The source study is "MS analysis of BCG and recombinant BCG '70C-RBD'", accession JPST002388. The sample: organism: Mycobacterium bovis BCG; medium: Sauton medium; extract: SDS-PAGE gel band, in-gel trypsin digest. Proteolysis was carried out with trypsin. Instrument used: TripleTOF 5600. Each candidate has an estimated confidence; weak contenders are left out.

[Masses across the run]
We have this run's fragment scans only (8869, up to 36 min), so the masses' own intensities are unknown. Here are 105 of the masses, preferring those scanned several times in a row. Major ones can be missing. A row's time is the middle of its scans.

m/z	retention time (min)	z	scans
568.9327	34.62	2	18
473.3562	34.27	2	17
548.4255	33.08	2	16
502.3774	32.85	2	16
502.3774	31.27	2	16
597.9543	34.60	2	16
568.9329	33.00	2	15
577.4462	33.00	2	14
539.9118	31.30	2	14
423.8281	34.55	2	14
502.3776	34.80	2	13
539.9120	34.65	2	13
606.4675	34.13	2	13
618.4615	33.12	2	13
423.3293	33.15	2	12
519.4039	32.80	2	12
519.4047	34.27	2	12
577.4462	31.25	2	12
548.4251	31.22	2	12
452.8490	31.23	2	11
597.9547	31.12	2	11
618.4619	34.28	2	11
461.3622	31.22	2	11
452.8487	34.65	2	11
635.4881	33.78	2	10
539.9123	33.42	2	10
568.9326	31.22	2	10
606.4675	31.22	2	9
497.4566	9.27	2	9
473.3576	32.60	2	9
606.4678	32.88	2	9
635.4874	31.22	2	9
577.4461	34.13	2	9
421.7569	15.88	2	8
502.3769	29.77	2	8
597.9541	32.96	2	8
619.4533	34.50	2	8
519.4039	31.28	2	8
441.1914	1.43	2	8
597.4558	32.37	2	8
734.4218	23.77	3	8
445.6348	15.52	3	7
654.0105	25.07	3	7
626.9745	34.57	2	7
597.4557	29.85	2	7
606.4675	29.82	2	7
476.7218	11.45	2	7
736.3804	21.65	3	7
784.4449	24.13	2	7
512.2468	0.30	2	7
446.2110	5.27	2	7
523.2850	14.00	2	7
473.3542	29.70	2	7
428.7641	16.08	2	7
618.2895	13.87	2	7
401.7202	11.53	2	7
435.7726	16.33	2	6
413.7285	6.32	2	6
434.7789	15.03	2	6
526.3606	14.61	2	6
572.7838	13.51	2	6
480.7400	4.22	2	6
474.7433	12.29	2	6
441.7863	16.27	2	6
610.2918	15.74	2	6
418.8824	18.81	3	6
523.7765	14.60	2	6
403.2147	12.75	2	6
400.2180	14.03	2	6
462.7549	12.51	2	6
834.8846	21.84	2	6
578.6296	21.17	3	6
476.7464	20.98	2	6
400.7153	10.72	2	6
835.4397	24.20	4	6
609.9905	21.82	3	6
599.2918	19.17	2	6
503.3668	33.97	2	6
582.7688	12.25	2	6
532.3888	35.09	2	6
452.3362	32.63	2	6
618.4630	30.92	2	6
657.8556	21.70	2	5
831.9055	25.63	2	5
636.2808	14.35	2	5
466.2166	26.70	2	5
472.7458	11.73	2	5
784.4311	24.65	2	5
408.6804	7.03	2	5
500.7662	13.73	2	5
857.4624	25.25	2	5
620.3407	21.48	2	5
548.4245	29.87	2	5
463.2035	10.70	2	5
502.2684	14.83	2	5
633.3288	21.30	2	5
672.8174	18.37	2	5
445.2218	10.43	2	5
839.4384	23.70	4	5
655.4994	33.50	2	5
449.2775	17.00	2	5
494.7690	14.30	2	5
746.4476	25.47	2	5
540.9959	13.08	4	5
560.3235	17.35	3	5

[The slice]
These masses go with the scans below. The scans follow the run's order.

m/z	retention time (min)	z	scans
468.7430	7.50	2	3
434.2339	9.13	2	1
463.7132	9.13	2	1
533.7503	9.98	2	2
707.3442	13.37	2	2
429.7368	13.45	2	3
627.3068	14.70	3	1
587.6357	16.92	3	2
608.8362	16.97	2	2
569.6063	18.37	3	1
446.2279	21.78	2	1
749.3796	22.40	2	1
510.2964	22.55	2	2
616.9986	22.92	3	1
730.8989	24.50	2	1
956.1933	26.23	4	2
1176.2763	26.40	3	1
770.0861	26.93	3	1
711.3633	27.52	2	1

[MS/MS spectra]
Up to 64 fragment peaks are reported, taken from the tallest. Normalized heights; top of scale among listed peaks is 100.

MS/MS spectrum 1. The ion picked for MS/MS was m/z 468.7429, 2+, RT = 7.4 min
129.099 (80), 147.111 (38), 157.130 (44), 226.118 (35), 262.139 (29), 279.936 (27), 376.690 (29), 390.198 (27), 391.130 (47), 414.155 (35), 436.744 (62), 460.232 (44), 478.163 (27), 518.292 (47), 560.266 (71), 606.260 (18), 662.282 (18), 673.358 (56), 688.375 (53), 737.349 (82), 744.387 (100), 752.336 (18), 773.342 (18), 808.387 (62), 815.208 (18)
Sequence: KALSM[Oxidation]GADK
Probability correct: 0.99
Annotation:
129.099 80 none
147.111 38 y1
157.130 44 none
226.118 35 none
262.139 29 y2
279.936 27 none
376.690 29 none
390.198 27 y4
391.130 47 int. M[Oxidation]GAD
414.155 35 none
436.744 62 precursor-CH4SO^2
460.232 44 precursor-NH3^2
478.163 27 none
518.292 47 none
560.266 71 y6-CH4SO
606.260 18 y6-H2O
662.282 18 none
673.358 56 none
688.375 53 none
737.349 82 y7
744.387 100 y8-CH4SO
752.336 18 none
773.342 18 b8-NH3
808.387 62 y8
815.208 18 none

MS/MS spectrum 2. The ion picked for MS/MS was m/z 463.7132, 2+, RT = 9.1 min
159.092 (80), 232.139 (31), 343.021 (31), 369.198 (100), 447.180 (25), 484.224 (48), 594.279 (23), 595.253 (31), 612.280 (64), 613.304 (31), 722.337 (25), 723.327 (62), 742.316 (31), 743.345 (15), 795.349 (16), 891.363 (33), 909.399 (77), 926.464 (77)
Sequence: WQQDHGR
Probability correct: 0.99
Annotation:
159.092 80 imm W
232.139 31 y2
343.021 31 none
369.198 100 y3
447.180 25 none
484.224 48 y4
594.279 23 y5-H2O
595.253 31 y5-NH3
612.280 64 y5
613.304 31 none
722.337 25 y6-H2O
723.327 62 y6-NH3
742.316 31 none
743.345 15 none
795.349 16 none
891.363 33 none
909.399 77 none
926.464 77 none

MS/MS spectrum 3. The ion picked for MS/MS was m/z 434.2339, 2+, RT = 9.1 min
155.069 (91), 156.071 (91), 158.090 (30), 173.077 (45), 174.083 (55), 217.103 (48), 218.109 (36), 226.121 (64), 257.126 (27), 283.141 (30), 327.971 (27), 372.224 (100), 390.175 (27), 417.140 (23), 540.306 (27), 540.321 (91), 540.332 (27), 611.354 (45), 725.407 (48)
Sequence: AANAPAPGAK
Probability correct: 0.80
Annotation:
155.069 91 none
156.071 91 none
158.090 30 none
173.077 45 none
174.083 55 none
217.103 48 none
218.109 36 none
226.121 64 int. APG
257.126 27 b3
283.141 30 int. NAP
327.971 27 none
372.224 100 y4
390.175 27 none
417.140 23 none
540.306 27 none
540.321 91 y6
540.332 27 none
611.354 45 y7
725.407 48 y8

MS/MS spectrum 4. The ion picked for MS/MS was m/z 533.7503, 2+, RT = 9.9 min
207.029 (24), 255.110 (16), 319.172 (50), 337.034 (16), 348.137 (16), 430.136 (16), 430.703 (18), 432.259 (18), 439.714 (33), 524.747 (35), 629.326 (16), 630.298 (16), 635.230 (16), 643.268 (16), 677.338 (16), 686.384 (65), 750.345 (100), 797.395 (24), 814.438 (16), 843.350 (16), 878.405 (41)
Sequence: STQGNM[Oxidation]ISGR
Probability correct: 0.90
Annotation:
207.029 24 none
255.110 16 none
319.172 50 y3
337.034 16 none
348.137 16 none
430.136 16 none
430.703 18 y8-H2O^2
432.259 18 y4
439.714 33 y8^2
524.747 35 precursor-H2O^2
629.326 16 none
630.298 16 none
635.230 16 none
643.268 16 none
677.338 16 none
686.384 65 none
750.345 100 y7
797.395 24 none
814.438 16 none
843.350 16 none
878.405 41 y8

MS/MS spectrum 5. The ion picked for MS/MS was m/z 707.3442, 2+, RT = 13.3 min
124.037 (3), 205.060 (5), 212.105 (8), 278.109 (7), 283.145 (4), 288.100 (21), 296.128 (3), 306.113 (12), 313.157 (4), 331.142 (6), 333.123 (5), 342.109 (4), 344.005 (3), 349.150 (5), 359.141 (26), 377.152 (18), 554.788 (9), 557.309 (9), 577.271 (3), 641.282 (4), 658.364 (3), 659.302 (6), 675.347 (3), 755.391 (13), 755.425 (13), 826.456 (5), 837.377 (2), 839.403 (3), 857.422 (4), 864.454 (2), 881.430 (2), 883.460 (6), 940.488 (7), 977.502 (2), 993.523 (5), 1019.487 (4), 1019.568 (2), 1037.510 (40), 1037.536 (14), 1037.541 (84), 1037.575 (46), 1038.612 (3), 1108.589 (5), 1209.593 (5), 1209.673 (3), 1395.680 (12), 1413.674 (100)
Sequence: GM[Oxidation]TAPGGAPTPVADR
Probability correct: 0.99
Annotation:
124.037 3 none
205.060 5 none
212.105 8 int. PGG
278.109 7 none
283.145 4 none
288.100 21 b3-H2O
296.128 3 none
306.113 12 b3
313.157 4 none
331.142 6 none
333.123 5 none
342.109 4 none
344.005 3 none
349.150 5 none
359.141 26 b4-H2O
377.152 18 b4
554.788 9 y12^2
557.309 9 y5
577.271 3 none
641.282 4 b8-H2O
658.364 3 y6
659.302 6 none
675.347 3 precursor-CH4SO^2
755.391 13 y7
755.425 13 none
826.456 5 y8
837.377 2 none
839.403 3 none
857.422 4 none
864.454 2 none
881.430 2 none
883.460 6 y9
940.488 7 y10
977.502 2 none
993.523 5 none
1019.487 4 none
1019.568 2 none
1037.510 40 none
1037.536 14 y11
1037.541 84 none
1037.575 46 none
1038.612 3 none
1108.589 5 y12
1209.593 5 none
1209.673 3 none
1395.680 12 none
1413.674 100 none

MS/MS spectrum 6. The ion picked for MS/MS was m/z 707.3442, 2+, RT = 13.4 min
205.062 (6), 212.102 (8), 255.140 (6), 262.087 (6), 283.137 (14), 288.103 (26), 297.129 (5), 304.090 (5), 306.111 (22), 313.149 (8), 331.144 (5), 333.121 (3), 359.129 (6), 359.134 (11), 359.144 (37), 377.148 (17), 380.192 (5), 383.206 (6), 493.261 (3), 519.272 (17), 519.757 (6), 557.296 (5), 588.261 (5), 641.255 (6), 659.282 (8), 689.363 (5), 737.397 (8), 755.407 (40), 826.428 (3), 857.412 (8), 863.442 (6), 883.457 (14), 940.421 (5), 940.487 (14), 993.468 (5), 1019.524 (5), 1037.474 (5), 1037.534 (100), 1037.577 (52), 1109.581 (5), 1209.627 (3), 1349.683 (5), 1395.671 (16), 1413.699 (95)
The same precursor as scan 5 and at about the same time. Shared peaks include that scan's b3, b4, y5, y7, y9, y10 and y11.
Sequence: GM[Oxidation]TAPGGAPTPVADR
Probability correct: 0.99
Annotation:
205.062 6 b2
212.102 8 int. PGG
255.140 6 none
262.087 6 none
283.137 14 int. APGG
288.103 26 b3-H2O
297.129 5 none
304.090 5 none
306.111 22 b3
313.149 8 b4-CH4SO
331.144 5 none
333.121 3 none
359.129 6 none
359.134 11 b4-H2O
359.144 37 none
377.148 17 b4
380.192 5 int. PGGAP
383.206 6 none
493.261 3 none
519.272 17 y11^2
519.757 6 none
557.296 5 y5
588.261 5 none
641.255 6 none
659.282 8 b8
689.363 5 none
737.397 8 y7-H2O
755.407 40 y7
826.428 3 y8
857.412 8 none
863.442 6 none
883.457 14 y9
940.421 5 none
940.487 14 y10
993.468 5 none
1019.524 5 y11-H2O
1037.474 5 none
1037.534 100 y11
1037.577 52 none
1109.581 5 none
1209.627 3 y13
1349.683 5 none
1395.671 16 none
1413.699 95 none

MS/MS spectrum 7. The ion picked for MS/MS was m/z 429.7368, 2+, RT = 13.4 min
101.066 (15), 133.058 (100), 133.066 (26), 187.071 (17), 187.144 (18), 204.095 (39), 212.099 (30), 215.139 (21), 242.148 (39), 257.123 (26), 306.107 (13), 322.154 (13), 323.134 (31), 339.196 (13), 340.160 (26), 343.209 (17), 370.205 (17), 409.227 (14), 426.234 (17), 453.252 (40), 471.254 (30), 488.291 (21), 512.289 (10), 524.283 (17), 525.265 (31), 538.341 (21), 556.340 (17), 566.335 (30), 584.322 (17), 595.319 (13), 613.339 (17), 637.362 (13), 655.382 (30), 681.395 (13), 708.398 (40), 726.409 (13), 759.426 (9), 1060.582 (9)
Sequence: unknown

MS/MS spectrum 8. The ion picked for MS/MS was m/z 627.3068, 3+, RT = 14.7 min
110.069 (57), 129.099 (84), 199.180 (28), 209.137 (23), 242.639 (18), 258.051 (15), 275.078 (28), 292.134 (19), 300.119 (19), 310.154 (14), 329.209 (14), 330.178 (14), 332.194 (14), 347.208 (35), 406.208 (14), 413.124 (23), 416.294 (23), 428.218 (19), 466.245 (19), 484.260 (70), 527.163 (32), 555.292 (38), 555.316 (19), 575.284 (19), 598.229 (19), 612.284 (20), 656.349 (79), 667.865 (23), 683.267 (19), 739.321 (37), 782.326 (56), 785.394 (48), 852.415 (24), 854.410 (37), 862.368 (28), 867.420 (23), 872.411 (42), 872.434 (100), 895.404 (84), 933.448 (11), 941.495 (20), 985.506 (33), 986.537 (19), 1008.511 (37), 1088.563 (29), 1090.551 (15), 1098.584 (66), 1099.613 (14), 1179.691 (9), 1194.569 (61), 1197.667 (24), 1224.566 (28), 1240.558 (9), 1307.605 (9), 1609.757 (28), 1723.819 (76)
Sequence: GVNC[Carbamidomethyl]DHVLISETAHTAR
Probability correct: 0.99
Annotation:
110.069 57 imm H
129.099 84 none
199.180 28 none
209.137 23 none
242.639 18 y4^2
258.051 15 none
275.078 28 none
292.134 19 none
300.119 19 none
310.154 14 none
329.209 14 none
330.178 14 y3-NH3
332.194 14 none
347.208 35 y3
406.208 14 none
413.124 23 int. C[Carbamidomethyl]DH
416.294 23 none
428.218 19 none
466.245 19 y4-H2O
484.260 70 y4
527.163 32 int. NC[Carbamidomethyl]DH
555.292 38 y5
555.316 19 none
575.284 19 none
598.229 19 none
612.284 20 none
656.349 79 y6
667.865 23 y12^2
683.267 19 b6
739.321 37 none
782.326 56 b7
785.394 48 y7
852.415 24 none
854.410 37 y8-H2O
862.368 28 none
867.420 23 a8
872.411 42 y8
872.434 100 none
895.404 84 b8
933.448 11 none
941.495 20 none
985.506 33 y9
986.537 19 none
1008.511 37 b9
1088.563 29 none
1090.551 15 none
1098.584 66 y10
1099.613 14 none
1179.691 9 none
1194.569 61 none
1197.667 24 y11
1224.566 28 b11
1240.558 9 none
1307.605 9 b12-H2O
1609.757 28 y14
1723.819 76 y15

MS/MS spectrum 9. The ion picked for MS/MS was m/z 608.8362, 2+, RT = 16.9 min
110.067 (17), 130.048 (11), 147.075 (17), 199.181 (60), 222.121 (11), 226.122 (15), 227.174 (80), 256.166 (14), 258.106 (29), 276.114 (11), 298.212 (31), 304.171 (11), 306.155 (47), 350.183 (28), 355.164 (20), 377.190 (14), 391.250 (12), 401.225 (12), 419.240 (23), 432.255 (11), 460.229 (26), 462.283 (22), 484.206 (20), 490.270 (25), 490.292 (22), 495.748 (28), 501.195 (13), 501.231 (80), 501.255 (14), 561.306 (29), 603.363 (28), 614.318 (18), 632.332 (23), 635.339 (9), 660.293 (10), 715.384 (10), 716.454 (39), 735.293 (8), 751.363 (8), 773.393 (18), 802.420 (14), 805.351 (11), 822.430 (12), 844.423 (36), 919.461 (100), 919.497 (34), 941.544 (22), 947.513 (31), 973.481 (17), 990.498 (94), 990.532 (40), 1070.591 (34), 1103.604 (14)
Sequence: ILAPAHLPQEQ
Probability correct: 0.99
Annotation:
110.067 17 none
130.048 11 y1-NH3
147.075 17 y1
199.181 60 a2
222.121 11 none
226.122 15 none
227.174 80 b2
256.166 14 none
258.106 29 y2-H2O
276.114 11 y2
298.212 31 b3
304.171 11 none
306.155 47 int. PAH
350.183 28 none
355.164 20 none
377.190 14 int. APAH
391.250 12 none
401.225 12 none
419.240 23 int. PAHL
432.255 11 none
460.229 26 y8^2
462.283 22 b9-H2O^2
484.206 20 y4-NH3
490.270 25 none
490.292 22 none
495.748 28 y9^2
501.195 13 none
501.231 80 y4
501.255 14 none
561.306 29 none
603.363 28 b6
614.318 18 y5
632.332 23 none
635.339 9 none
660.293 10 none
715.384 10 none
716.454 39 b7
735.293 8 none
751.363 8 y6
773.393 18 none
802.420 14 none
805.351 11 none
822.430 12 none
844.423 36 none
919.461 100 y8
919.497 34 none
941.544 22 b9
947.513 31 none
973.481 17 y9-NH3
990.498 94 y9
990.532 40 none
1070.591 34 b10
1103.604 14 y10

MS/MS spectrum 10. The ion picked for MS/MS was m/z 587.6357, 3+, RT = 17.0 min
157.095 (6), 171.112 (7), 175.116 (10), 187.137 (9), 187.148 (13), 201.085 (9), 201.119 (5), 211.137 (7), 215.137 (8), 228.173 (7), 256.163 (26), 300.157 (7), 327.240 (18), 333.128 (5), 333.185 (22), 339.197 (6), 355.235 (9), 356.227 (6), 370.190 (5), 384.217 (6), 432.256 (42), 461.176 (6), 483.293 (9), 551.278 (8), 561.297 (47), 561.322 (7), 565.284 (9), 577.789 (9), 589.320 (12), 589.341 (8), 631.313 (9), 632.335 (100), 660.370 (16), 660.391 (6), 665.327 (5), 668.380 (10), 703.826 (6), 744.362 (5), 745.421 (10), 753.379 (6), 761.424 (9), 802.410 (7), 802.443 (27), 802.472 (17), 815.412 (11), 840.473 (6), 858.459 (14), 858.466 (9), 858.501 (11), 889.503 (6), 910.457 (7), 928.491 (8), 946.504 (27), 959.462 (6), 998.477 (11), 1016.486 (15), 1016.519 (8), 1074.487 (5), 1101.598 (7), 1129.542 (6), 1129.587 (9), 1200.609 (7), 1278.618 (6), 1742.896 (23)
Sequence: VGVVGAGQM[Oxidation]GSGIAEVSAR
Probability correct: 0.99
Annotation:
157.095 6 b2
171.112 7 int. GI
175.116 10 y1
187.137 9 none
187.148 13 none
201.085 9 int. AE
201.119 5 none
211.137 7 none
215.137 8 none
228.173 7 a3
256.163 26 b3
300.157 7 int. AEV
327.240 18 a4
333.128 5 none
333.185 22 y3
339.197 6 none
355.235 9 b4
356.227 6 none
370.190 5 none
384.217 6 none
432.256 42 y4
461.176 6 none
483.293 9 b6
551.278 8 none
561.297 47 y5
561.322 7 none
565.284 9 none
577.789 9 none
589.320 12 none
589.341 8 none
631.313 9 none
632.335 100 y6
660.370 16 none
660.391 6 none
665.327 5 none
668.380 10 b8
703.826 6 y15^2
744.362 5 y16-H2O^2
745.421 10 y7
753.379 6 y16^2
761.424 9 none
802.410 7 none
802.443 27 y8
802.472 17 none
815.412 11 b9
840.473 6 none
858.459 14 none
858.466 9 none
858.501 11 none
889.503 6 none
910.457 7 none
928.491 8 y10-H2O
946.504 27 y10
959.462 6 b11
998.477 11 b12-H2O
1016.486 15 b12
1016.519 8 none
1074.487 5 none
1101.598 7 none
1129.542 6 none
1129.587 9 b13
1200.609 7 b14
1278.618 6 y13
1742.896 23 none

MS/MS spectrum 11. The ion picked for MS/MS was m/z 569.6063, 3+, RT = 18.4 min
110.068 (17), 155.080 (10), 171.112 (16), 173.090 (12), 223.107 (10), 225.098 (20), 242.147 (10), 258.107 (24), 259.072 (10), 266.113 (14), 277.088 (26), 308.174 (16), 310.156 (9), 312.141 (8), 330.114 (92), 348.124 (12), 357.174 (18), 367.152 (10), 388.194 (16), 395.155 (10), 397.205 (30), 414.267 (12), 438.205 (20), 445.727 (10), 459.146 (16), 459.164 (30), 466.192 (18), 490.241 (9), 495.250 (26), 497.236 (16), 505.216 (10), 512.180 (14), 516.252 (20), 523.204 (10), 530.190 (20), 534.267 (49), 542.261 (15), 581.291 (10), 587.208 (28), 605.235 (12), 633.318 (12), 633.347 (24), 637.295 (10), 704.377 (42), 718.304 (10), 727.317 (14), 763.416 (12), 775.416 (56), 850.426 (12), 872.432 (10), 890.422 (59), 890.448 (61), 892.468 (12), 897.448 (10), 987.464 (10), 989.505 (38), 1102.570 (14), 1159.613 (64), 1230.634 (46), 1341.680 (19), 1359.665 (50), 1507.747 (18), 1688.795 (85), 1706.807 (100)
Sequence: EAM[Oxidation]EAGLVDAAVHSYK
Probability correct: 0.99
Annotation:
110.068 17 none
155.080 10 none
171.112 16 int. GL
173.090 12 a2
223.107 10 none
225.098 20 int. HS
242.147 10 none
258.107 24 int. EAG
259.072 10 none
266.113 14 none
277.088 26 int. M[Oxidation]E
308.174 16 int. AVH
310.156 9 none
312.141 8 none
330.114 92 b3-H2O
348.124 12 b3
357.174 18 int. VDAA
367.152 10 none
388.194 16 none
395.155 10 none
397.205 30 y3
414.267 12 none
438.205 20 none
445.727 10 y8^2
459.146 16 b4-H2O
459.164 30 none
466.192 18 none
490.241 9 none
495.250 26 y9^2
497.236 16 none
505.216 10 none
512.180 14 none
516.252 20 y4-H2O
523.204 10 none
530.190 20 b5-H2O
534.267 49 y4
542.261 15 none
581.291 10 none
587.208 28 b6-H2O
605.235 12 b6
633.318 12 none
633.347 24 y5
637.295 10 none
704.377 42 y6
718.304 10 b7
727.317 14 none
763.416 12 none
775.416 56 y7
850.426 12 none
872.432 10 y8-H2O
890.422 59 none
890.448 61 y8
892.468 12 none
897.448 10 none
987.464 10 none
989.505 38 y9
1102.570 14 y10
1159.613 64 y11
1230.634 46 y12
1341.680 19 y13-H2O
1359.665 50 y13
1507.747 18 none
1688.795 85 none
1706.807 100 precursor

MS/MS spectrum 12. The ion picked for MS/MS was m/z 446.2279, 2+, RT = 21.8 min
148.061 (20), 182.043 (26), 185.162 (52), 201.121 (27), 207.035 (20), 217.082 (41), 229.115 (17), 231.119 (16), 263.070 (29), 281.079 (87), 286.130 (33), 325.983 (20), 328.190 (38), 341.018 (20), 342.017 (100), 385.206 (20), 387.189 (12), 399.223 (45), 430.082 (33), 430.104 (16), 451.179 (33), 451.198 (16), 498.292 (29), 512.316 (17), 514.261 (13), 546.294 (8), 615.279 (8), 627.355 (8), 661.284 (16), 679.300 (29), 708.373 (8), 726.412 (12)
Sequence: VLDIGLDM[Oxidation]
Probability correct: 0.99
Annotation:
148.061 20 none
182.043 26 none
185.162 52 a2
201.121 27 none
207.035 20 none
217.082 41 y2-CH4SO
229.115 17 none
231.119 16 none
263.070 29 y2-H2O
281.079 87 y2
286.130 33 none
325.983 20 none
328.190 38 b3
341.018 20 none
342.017 100 none
385.206 20 none
387.189 12 y4-CH4SO
399.223 45 int. LDIG
430.082 33 none
430.104 16 none
451.179 33 y4
451.198 16 none
498.292 29 b5
512.316 17 none
514.261 13 none
546.294 8 none
615.279 8 none
627.355 8 none
661.284 16 y6-H2O
679.300 29 y6
708.373 8 none
726.412 12 b7

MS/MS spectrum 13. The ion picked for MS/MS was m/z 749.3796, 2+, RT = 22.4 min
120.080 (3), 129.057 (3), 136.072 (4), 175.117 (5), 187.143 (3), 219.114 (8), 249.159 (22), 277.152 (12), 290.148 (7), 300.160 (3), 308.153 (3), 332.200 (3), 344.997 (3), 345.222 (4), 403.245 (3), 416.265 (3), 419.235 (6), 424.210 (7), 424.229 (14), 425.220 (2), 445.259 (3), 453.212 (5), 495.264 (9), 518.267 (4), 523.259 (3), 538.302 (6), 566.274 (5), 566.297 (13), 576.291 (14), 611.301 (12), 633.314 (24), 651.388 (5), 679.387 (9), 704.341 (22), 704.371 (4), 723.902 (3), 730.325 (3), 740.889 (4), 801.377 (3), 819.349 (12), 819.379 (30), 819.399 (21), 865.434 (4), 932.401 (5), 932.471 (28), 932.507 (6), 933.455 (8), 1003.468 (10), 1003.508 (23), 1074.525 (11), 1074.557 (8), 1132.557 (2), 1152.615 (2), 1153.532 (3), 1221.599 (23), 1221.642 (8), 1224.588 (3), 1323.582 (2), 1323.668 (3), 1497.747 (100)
Sequence: YIFAAIDAGC[Carbamidomethyl]AAVR
Probability correct: 0.99
Annotation:
120.080 3 imm F
129.057 3 none
136.072 4 none
175.117 5 y1
187.143 3 none
219.114 8 int. FA
249.159 22 a2
277.152 12 b2
290.148 7 int. FAA
300.160 3 none
308.153 3 none
332.200 3 none
344.997 3 none
345.222 4 y3
403.245 3 none
416.265 3 y4
419.235 6 none
424.210 7 none
424.229 14 b3
425.220 2 none
445.259 3 none
453.212 5 none
495.264 9 b4
518.267 4 none
523.259 3 none
538.302 6 a5
566.274 5 none
566.297 13 b5
576.291 14 y5
611.301 12 y12^2
633.314 24 y6
651.388 5 a6
679.387 9 b6
704.341 22 y7
704.371 4 none
723.902 3 none
730.325 3 none
740.889 4 none
801.377 3 y8-H2O
819.349 12 none
819.379 30 y8
819.399 21 none
865.434 4 b8
932.401 5 none
932.471 28 y9
932.507 6 none
933.455 8 none
1003.468 10 none
1003.508 23 y10
1074.525 11 y11
1074.557 8 none
1132.557 2 none
1152.615 2 none
1153.532 3 b11
1221.599 23 y12
1221.642 8 none
1224.588 3 b12
1323.582 2 none
1323.668 3 none
1497.747 100 precursor

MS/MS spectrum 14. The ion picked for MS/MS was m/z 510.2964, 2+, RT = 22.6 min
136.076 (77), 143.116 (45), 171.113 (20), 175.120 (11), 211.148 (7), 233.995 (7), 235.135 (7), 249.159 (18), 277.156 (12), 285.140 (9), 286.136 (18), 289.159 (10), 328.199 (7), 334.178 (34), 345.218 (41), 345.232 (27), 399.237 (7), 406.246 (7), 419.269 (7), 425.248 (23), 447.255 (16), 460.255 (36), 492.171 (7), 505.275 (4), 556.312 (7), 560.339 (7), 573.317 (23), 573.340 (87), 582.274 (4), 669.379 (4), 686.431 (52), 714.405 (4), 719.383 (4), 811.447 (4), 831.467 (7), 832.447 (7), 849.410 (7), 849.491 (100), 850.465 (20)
Sequence: AVYLLDGLR
Probability correct: 0.99
Annotation:
136.076 77 imm Y
143.116 45 a2
171.113 20 b2
175.120 11 y1
211.148 7 none
233.995 7 none
235.135 7 none
249.159 18 int. YL-CO
277.156 12 int. YL
285.140 9 none
286.136 18 none
289.159 10 none
328.199 7 y3-NH3
334.178 34 b3
345.218 41 y3
345.232 27 none
399.237 7 none
406.246 7 none
419.269 7 a4
425.248 23 y7^2
447.255 16 b4
460.255 36 y4
492.171 7 none
505.275 4 none
556.312 7 y5-NH3
560.339 7 b5
573.317 23 none
573.340 87 y5
582.274 4 none
669.379 4 none
686.431 52 y6
714.405 4 none
719.383 4 none
811.447 4 none
831.467 7 y7-H2O
832.447 7 y7-NH3
849.410 7 none
849.491 100 y7
850.465 20 none

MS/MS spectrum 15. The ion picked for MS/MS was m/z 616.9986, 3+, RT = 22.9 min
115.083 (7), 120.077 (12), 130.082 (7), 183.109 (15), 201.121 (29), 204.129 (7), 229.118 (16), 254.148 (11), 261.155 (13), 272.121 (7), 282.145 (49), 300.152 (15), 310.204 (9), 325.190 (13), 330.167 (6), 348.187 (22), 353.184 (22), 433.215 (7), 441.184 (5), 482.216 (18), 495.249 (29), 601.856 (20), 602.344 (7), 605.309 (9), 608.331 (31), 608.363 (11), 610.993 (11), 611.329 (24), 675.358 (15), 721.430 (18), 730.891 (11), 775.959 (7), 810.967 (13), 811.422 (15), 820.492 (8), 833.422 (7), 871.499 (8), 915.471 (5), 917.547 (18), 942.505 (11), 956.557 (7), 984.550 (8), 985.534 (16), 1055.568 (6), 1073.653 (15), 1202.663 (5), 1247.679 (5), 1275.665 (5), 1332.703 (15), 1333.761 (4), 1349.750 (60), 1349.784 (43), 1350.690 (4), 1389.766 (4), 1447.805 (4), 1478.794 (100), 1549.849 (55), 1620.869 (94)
Sequence: EVAAEFERPVLLFSGGK
Probability correct: 0.99
Annotation:
115.083 7 none
120.077 12 none
130.082 7 none
183.109 15 none
201.121 29 a2
204.129 7 none
229.118 16 b2
254.148 11 none
261.155 13 y3
272.121 7 int. AAE
282.145 49 b3-H2O
300.152 15 b3
310.204 9 none
325.190 13 none
330.167 6 none
348.187 22 y4
353.184 22 b4-H2O
433.215 7 none
441.184 5 none
482.216 18 b5-H2O
495.249 29 y5
601.856 20 y11^2
602.344 7 none
605.309 9 none
608.331 31 y6
608.363 11 none
610.993 11 precursor-H2O^3
611.329 24 precursor-NH3^3
675.358 15 none
721.430 18 y7
730.891 11 y13-H2O^2
775.959 7 none
810.967 13 none
811.422 15 none
820.492 8 y8
833.422 7 none
871.499 8 none
915.471 5 none
917.547 18 y9
942.505 11 none
956.557 7 none
984.550 8 none
985.534 16 none
1055.568 6 none
1073.653 15 y10
1202.663 5 none
1247.679 5 none
1275.665 5 none
1332.703 15 none
1333.761 4 none
1349.750 60 y12
1349.784 43 none
1350.690 4 none
1389.766 4 none
1447.805 4 none
1478.794 100 y13
1549.849 55 y14
1620.869 94 y15

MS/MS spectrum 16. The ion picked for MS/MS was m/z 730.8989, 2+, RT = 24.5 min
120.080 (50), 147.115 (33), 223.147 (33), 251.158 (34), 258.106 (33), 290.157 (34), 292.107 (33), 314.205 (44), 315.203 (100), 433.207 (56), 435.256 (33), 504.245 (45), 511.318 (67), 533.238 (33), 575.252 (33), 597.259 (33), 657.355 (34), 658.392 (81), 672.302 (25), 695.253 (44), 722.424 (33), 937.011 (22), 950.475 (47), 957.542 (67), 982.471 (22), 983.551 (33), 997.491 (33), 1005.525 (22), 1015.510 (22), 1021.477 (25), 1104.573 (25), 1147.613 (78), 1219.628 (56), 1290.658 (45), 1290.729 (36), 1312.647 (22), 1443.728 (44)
Sequence: VAADFADLFPVPAK
Probability correct: 0.90
Annotation:
120.080 50 imm F
147.115 33 y1
223.147 33 none
251.158 34 none
258.106 33 none
290.157 34 none
292.107 33 none
314.205 44 none
315.203 100 y3
433.207 56 none
435.256 33 none
504.245 45 b5
511.318 67 y5
533.238 33 none
575.252 33 none
597.259 33 none
657.355 34 none
658.392 81 y6
672.302 25 b7-H2O
695.253 44 none
722.424 33 none
937.011 22 none
950.475 47 b9
957.542 67 y9
982.471 22 none
983.551 33 none
997.491 33 none
1005.525 22 none
1015.510 22 none
1021.477 25 none
1104.573 25 none
1147.613 78 none
1219.628 56 y11
1290.658 45 y12
1290.729 36 none
1312.647 22 none
1443.728 44 none

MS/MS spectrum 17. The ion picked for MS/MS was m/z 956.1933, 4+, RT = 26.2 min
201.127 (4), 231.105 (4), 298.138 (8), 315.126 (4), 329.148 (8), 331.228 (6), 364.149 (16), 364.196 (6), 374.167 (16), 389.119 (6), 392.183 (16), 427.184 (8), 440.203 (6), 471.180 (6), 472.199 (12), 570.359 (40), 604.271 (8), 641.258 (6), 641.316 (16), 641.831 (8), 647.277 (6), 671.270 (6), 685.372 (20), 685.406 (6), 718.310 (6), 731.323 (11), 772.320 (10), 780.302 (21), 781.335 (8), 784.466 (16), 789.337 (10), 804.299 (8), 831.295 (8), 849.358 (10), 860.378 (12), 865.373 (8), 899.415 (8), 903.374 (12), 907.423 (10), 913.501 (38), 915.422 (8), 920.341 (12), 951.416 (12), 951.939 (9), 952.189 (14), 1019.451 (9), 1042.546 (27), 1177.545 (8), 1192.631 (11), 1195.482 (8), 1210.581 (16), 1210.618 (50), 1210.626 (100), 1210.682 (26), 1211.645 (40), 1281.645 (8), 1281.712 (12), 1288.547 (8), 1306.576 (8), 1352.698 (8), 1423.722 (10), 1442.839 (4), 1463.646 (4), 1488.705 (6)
Sequence: [Acetyl]-TTFDGDTSAGEAVDLTEANAFQDAAAPAEEVDPAAALK
Probability correct: 0.90
Annotation:
201.127 4 none
231.105 4 none
298.138 8 int. PAE
315.126 4 int. EAN
329.148 8 none
331.228 6 y3
364.149 16 int. TFD
364.196 6 none
374.167 16 b3-H2O
389.119 6 none
392.183 16 b3
427.184 8 int. PAEE
440.203 6 none
471.180 6 none
472.199 12 none
570.359 40 y6
604.271 8 none
641.258 6 none
641.316 16 none
641.831 8 none
647.277 6 none
671.270 6 none
685.372 20 none
685.406 6 none
718.310 6 none
731.323 11 none
772.320 10 none
780.302 21 b7
781.335 8 none
784.466 16 y8
789.337 10 none
804.299 8 none
831.295 8 none
849.358 10 none
860.378 12 none
865.373 8 none
899.415 8 none
903.374 12 none
907.423 10 none
913.501 38 y9
915.422 8 none
920.341 12 none
951.416 12 none
951.939 9 precursor-NH3^4
952.189 14 precursor-NH3^4 13C
1019.451 9 none
1042.546 27 y10
1177.545 8 none
1192.631 11 y12-H2O
1195.482 8 b12
1210.581 16 none
1210.618 50 none
1210.626 100 y12
1210.682 26 none
1211.645 40 none
1281.645 8 y13
1281.712 12 none
1288.547 8 none
1306.576 8 none
1352.698 8 y14
1423.722 10 y15
1442.839 4 none
1463.646 4 none
1488.705 6 none

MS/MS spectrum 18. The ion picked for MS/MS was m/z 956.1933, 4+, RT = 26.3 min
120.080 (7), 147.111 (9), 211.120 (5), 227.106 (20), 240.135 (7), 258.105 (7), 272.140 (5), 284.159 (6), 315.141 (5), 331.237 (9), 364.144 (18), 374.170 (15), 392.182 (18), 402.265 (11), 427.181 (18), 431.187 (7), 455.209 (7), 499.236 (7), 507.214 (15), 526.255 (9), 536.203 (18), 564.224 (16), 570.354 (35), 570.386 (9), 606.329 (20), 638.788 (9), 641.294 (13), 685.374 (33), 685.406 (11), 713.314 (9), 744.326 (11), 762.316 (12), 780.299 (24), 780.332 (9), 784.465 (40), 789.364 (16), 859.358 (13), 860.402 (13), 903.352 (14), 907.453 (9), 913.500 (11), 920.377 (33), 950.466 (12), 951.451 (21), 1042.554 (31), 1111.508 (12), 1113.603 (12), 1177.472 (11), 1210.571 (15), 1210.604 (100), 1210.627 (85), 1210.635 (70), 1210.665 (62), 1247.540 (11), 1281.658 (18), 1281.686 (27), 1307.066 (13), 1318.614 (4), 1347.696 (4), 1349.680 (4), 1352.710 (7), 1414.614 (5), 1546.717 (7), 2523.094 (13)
Same precursor as scan 17 and at about the same time. Shared peaks include that scan's y3, y6, y8, y9, y10, y12, y13 and y14.
Sequence: [Acetyl]-TTFDGDTSAGEAVDLTEANAFQDAAAPAEEVDPAAALK
Probability correct: 0.90
Annotation:
120.080 7 imm F
147.111 9 y1
211.120 5 none
227.106 20 b2-H2O
240.135 7 int. AAP
258.105 7 none
272.140 5 none
284.159 6 none
315.141 5 none
331.237 9 y3
364.144 18 none
374.170 15 b3-H2O
392.182 18 b3
402.265 11 y4
427.181 18 int. PAEE
431.187 7 none
455.209 7 none
499.236 7 none
507.214 15 b4
526.255 9 int. PAEEV
536.203 18 none
564.224 16 b5
570.354 35 y6
570.386 9 none
606.329 20 none
638.788 9 none
641.294 13 none
685.374 33 none
685.406 11 none
713.314 9 none
744.326 11 none
762.316 12 none
780.299 24 b7
780.332 9 none
784.465 40 y8
789.364 16 none
859.358 13 none
860.402 13 none
903.352 14 none
907.453 9 y18^2
913.500 11 y9
920.377 33 b9-H2O
950.466 12 none
951.451 21 none
1042.554 31 y10
1111.508 12 none
1113.603 12 none
1177.472 11 b12-H2O
1210.571 15 none
1210.604 100 none
1210.627 85 none
1210.635 70 y12
1210.665 62 none
1247.540 11 none
1281.658 18 y13
1281.686 27 none
1307.066 13 none
1318.614 4 none
1347.696 4 none
1349.680 4 y27^2
1352.710 7 y14
1414.614 5 none
1546.717 7 none
2523.094 13 b25-H2O

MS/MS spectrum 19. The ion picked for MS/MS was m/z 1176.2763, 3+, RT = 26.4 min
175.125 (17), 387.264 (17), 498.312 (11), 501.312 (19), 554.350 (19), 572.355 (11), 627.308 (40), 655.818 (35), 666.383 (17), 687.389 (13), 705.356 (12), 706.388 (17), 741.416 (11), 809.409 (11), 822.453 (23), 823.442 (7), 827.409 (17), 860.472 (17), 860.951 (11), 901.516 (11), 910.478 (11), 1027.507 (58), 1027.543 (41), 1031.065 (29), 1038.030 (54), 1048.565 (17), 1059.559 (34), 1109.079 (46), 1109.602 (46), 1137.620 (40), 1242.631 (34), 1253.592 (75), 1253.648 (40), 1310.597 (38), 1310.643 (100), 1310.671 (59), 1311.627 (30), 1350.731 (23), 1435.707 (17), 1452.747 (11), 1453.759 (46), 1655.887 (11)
Sequence: VLNNPTTSPFGNPIPGLVELGVGPEPGADDANLVR
Probability correct: 0.90
Annotation:
175.125 17 none
387.264 17 y3
498.312 11 none
501.312 19 y4
554.350 19 none
572.355 11 y5
627.308 40 y12^2
655.818 35 y13^2
666.383 17 none
687.389 13 y6
705.356 12 y14^2
706.388 17 none
741.416 11 none
809.409 11 b8-H2O
822.453 23 none
823.442 7 none
827.409 17 b8
860.472 17 none
860.951 11 none
901.516 11 none
910.478 11 none
1027.507 58 y10
1027.543 41 none
1031.065 29 none
1038.030 54 y21^2
1048.565 17 none
1059.559 34 none
1109.079 46 none
1109.602 46 none
1137.620 40 none
1242.631 34 b12
1253.592 75 y12
1253.648 40 none
1310.597 38 none
1310.643 100 y13
1310.671 59 none
1311.627 30 none
1350.731 23 none
1435.707 17 b14-NH3
1452.747 11 b14
1453.759 46 none
1655.887 11 none

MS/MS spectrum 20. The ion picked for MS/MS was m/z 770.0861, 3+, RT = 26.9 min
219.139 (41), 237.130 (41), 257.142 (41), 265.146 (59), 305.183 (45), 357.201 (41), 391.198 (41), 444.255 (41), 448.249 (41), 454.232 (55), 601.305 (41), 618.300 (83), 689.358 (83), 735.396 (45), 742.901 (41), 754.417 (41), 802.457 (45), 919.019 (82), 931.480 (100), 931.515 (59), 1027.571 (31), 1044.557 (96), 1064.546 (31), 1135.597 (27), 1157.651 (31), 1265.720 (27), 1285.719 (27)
Sequence: AGELTPALAAQQILEIANLTDR
Probability correct: 0.90
Annotation:
219.139 41 none
237.130 41 none
257.142 41 none
265.146 59 none
305.183 45 none
357.201 41 none
391.198 41 y3
444.255 41 none
448.249 41 none
454.232 55 b5-H2O
601.305 41 y5-NH3
618.300 83 none
689.358 83 y6
735.396 45 b8-H2O
742.901 41 y13^2
754.417 41 none
802.457 45 y7
919.019 82 y17^2
931.480 100 y8
931.515 59 none
1027.571 31 none
1044.557 96 y9
1064.546 31 none
1135.597 27 none
1157.651 31 y10
1265.720 27 none
1285.719 27 y11

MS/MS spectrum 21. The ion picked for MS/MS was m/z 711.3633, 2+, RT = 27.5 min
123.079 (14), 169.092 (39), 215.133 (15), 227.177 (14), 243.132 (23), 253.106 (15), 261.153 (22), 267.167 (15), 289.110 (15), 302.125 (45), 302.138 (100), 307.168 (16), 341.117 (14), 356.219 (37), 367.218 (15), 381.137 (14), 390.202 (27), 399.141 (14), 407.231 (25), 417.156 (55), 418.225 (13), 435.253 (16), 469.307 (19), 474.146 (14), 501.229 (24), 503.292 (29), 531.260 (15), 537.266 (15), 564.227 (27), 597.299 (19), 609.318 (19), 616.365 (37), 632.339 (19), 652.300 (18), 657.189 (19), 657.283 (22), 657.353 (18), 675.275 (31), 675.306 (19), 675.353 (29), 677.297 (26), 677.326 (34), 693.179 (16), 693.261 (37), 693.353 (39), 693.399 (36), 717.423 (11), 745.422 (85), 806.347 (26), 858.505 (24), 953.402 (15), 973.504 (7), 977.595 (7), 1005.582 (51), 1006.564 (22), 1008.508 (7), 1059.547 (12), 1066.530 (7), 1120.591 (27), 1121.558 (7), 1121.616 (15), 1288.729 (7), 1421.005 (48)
Sequence: LIELFELFDPAD
Probability correct: 0.99
Annotation:
123.079 14 none
169.092 39 none
215.133 15 none
227.177 14 b2
243.132 23 none
253.106 15 none
261.153 22 none
267.167 15 none
289.110 15 none
302.125 45 none
302.138 100 y3
307.168 16 none
341.117 14 none
356.219 37 b3
367.218 15 none
381.137 14 none
390.202 27 none
399.141 14 none
407.231 25 none
417.156 55 y4
418.225 13 none
435.253 16 none
469.307 19 b4
474.146 14 none
501.229 24 none
503.292 29 int. IELF
531.260 15 none
537.266 15 none
564.227 27 y5
597.299 19 none
609.318 19 none
616.365 37 b5
632.339 19 none
652.300 18 none
657.189 19 none
657.283 22 none
657.353 18 none
675.275 31 none
675.306 19 none
675.353 29 none
677.297 26 none
677.326 34 y6
693.179 16 none
693.261 37 none
693.353 39 none
693.399 36 none
717.423 11 a6
745.422 85 b6
806.347 26 y7
858.505 24 b7
953.402 15 none
973.504 7 none
977.595 7 none
1005.582 51 b8
1006.564 22 none
1008.508 7 none
1059.547 12 none
1066.530 7 y9
1120.591 27 b9
1121.558 7 none
1121.616 15 none
1288.729 7 none
1421.005 48 none

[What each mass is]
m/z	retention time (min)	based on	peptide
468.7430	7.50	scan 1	KALSM[Oxidation]GADK
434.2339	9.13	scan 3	AANAPAPGAK (uncertain)
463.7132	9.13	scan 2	WQQDHGR
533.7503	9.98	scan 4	STQGNM[Oxidation]ISGR
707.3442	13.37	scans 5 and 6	GM[Oxidation]TAPGGAPTPVADR
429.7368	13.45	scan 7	unknown
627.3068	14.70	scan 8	GVNC[Carbamidomethyl]DHVLISETAHTAR
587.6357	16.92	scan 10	VGVVGAGQM[Oxidation]GSGIAEVSAR
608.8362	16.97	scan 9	ILAPAHLPQEQ
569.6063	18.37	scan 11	EAM[Oxidation]EAGLVDAAVHSYK
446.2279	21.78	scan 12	VLDIGLDM[Oxidation]
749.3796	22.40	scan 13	YIFAAIDAGC[Carbamidomethyl]AAVR
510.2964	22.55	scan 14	AVYLLDGLR
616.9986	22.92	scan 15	EVAAEFERPVLLFSGGK
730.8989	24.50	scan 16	VAADFADLFPVPAK
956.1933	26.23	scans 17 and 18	[Acetyl]-TTFDGDTSAGEAVDLTEANAFQDAAAPAEEVDPAAALK
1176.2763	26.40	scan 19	VLNNPTTSPFGNPIPGLVELGVGPEPGADDANLVR
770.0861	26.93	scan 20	AGELTPALAAQQILEIANLTDR
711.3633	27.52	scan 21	LIELFELFDPAD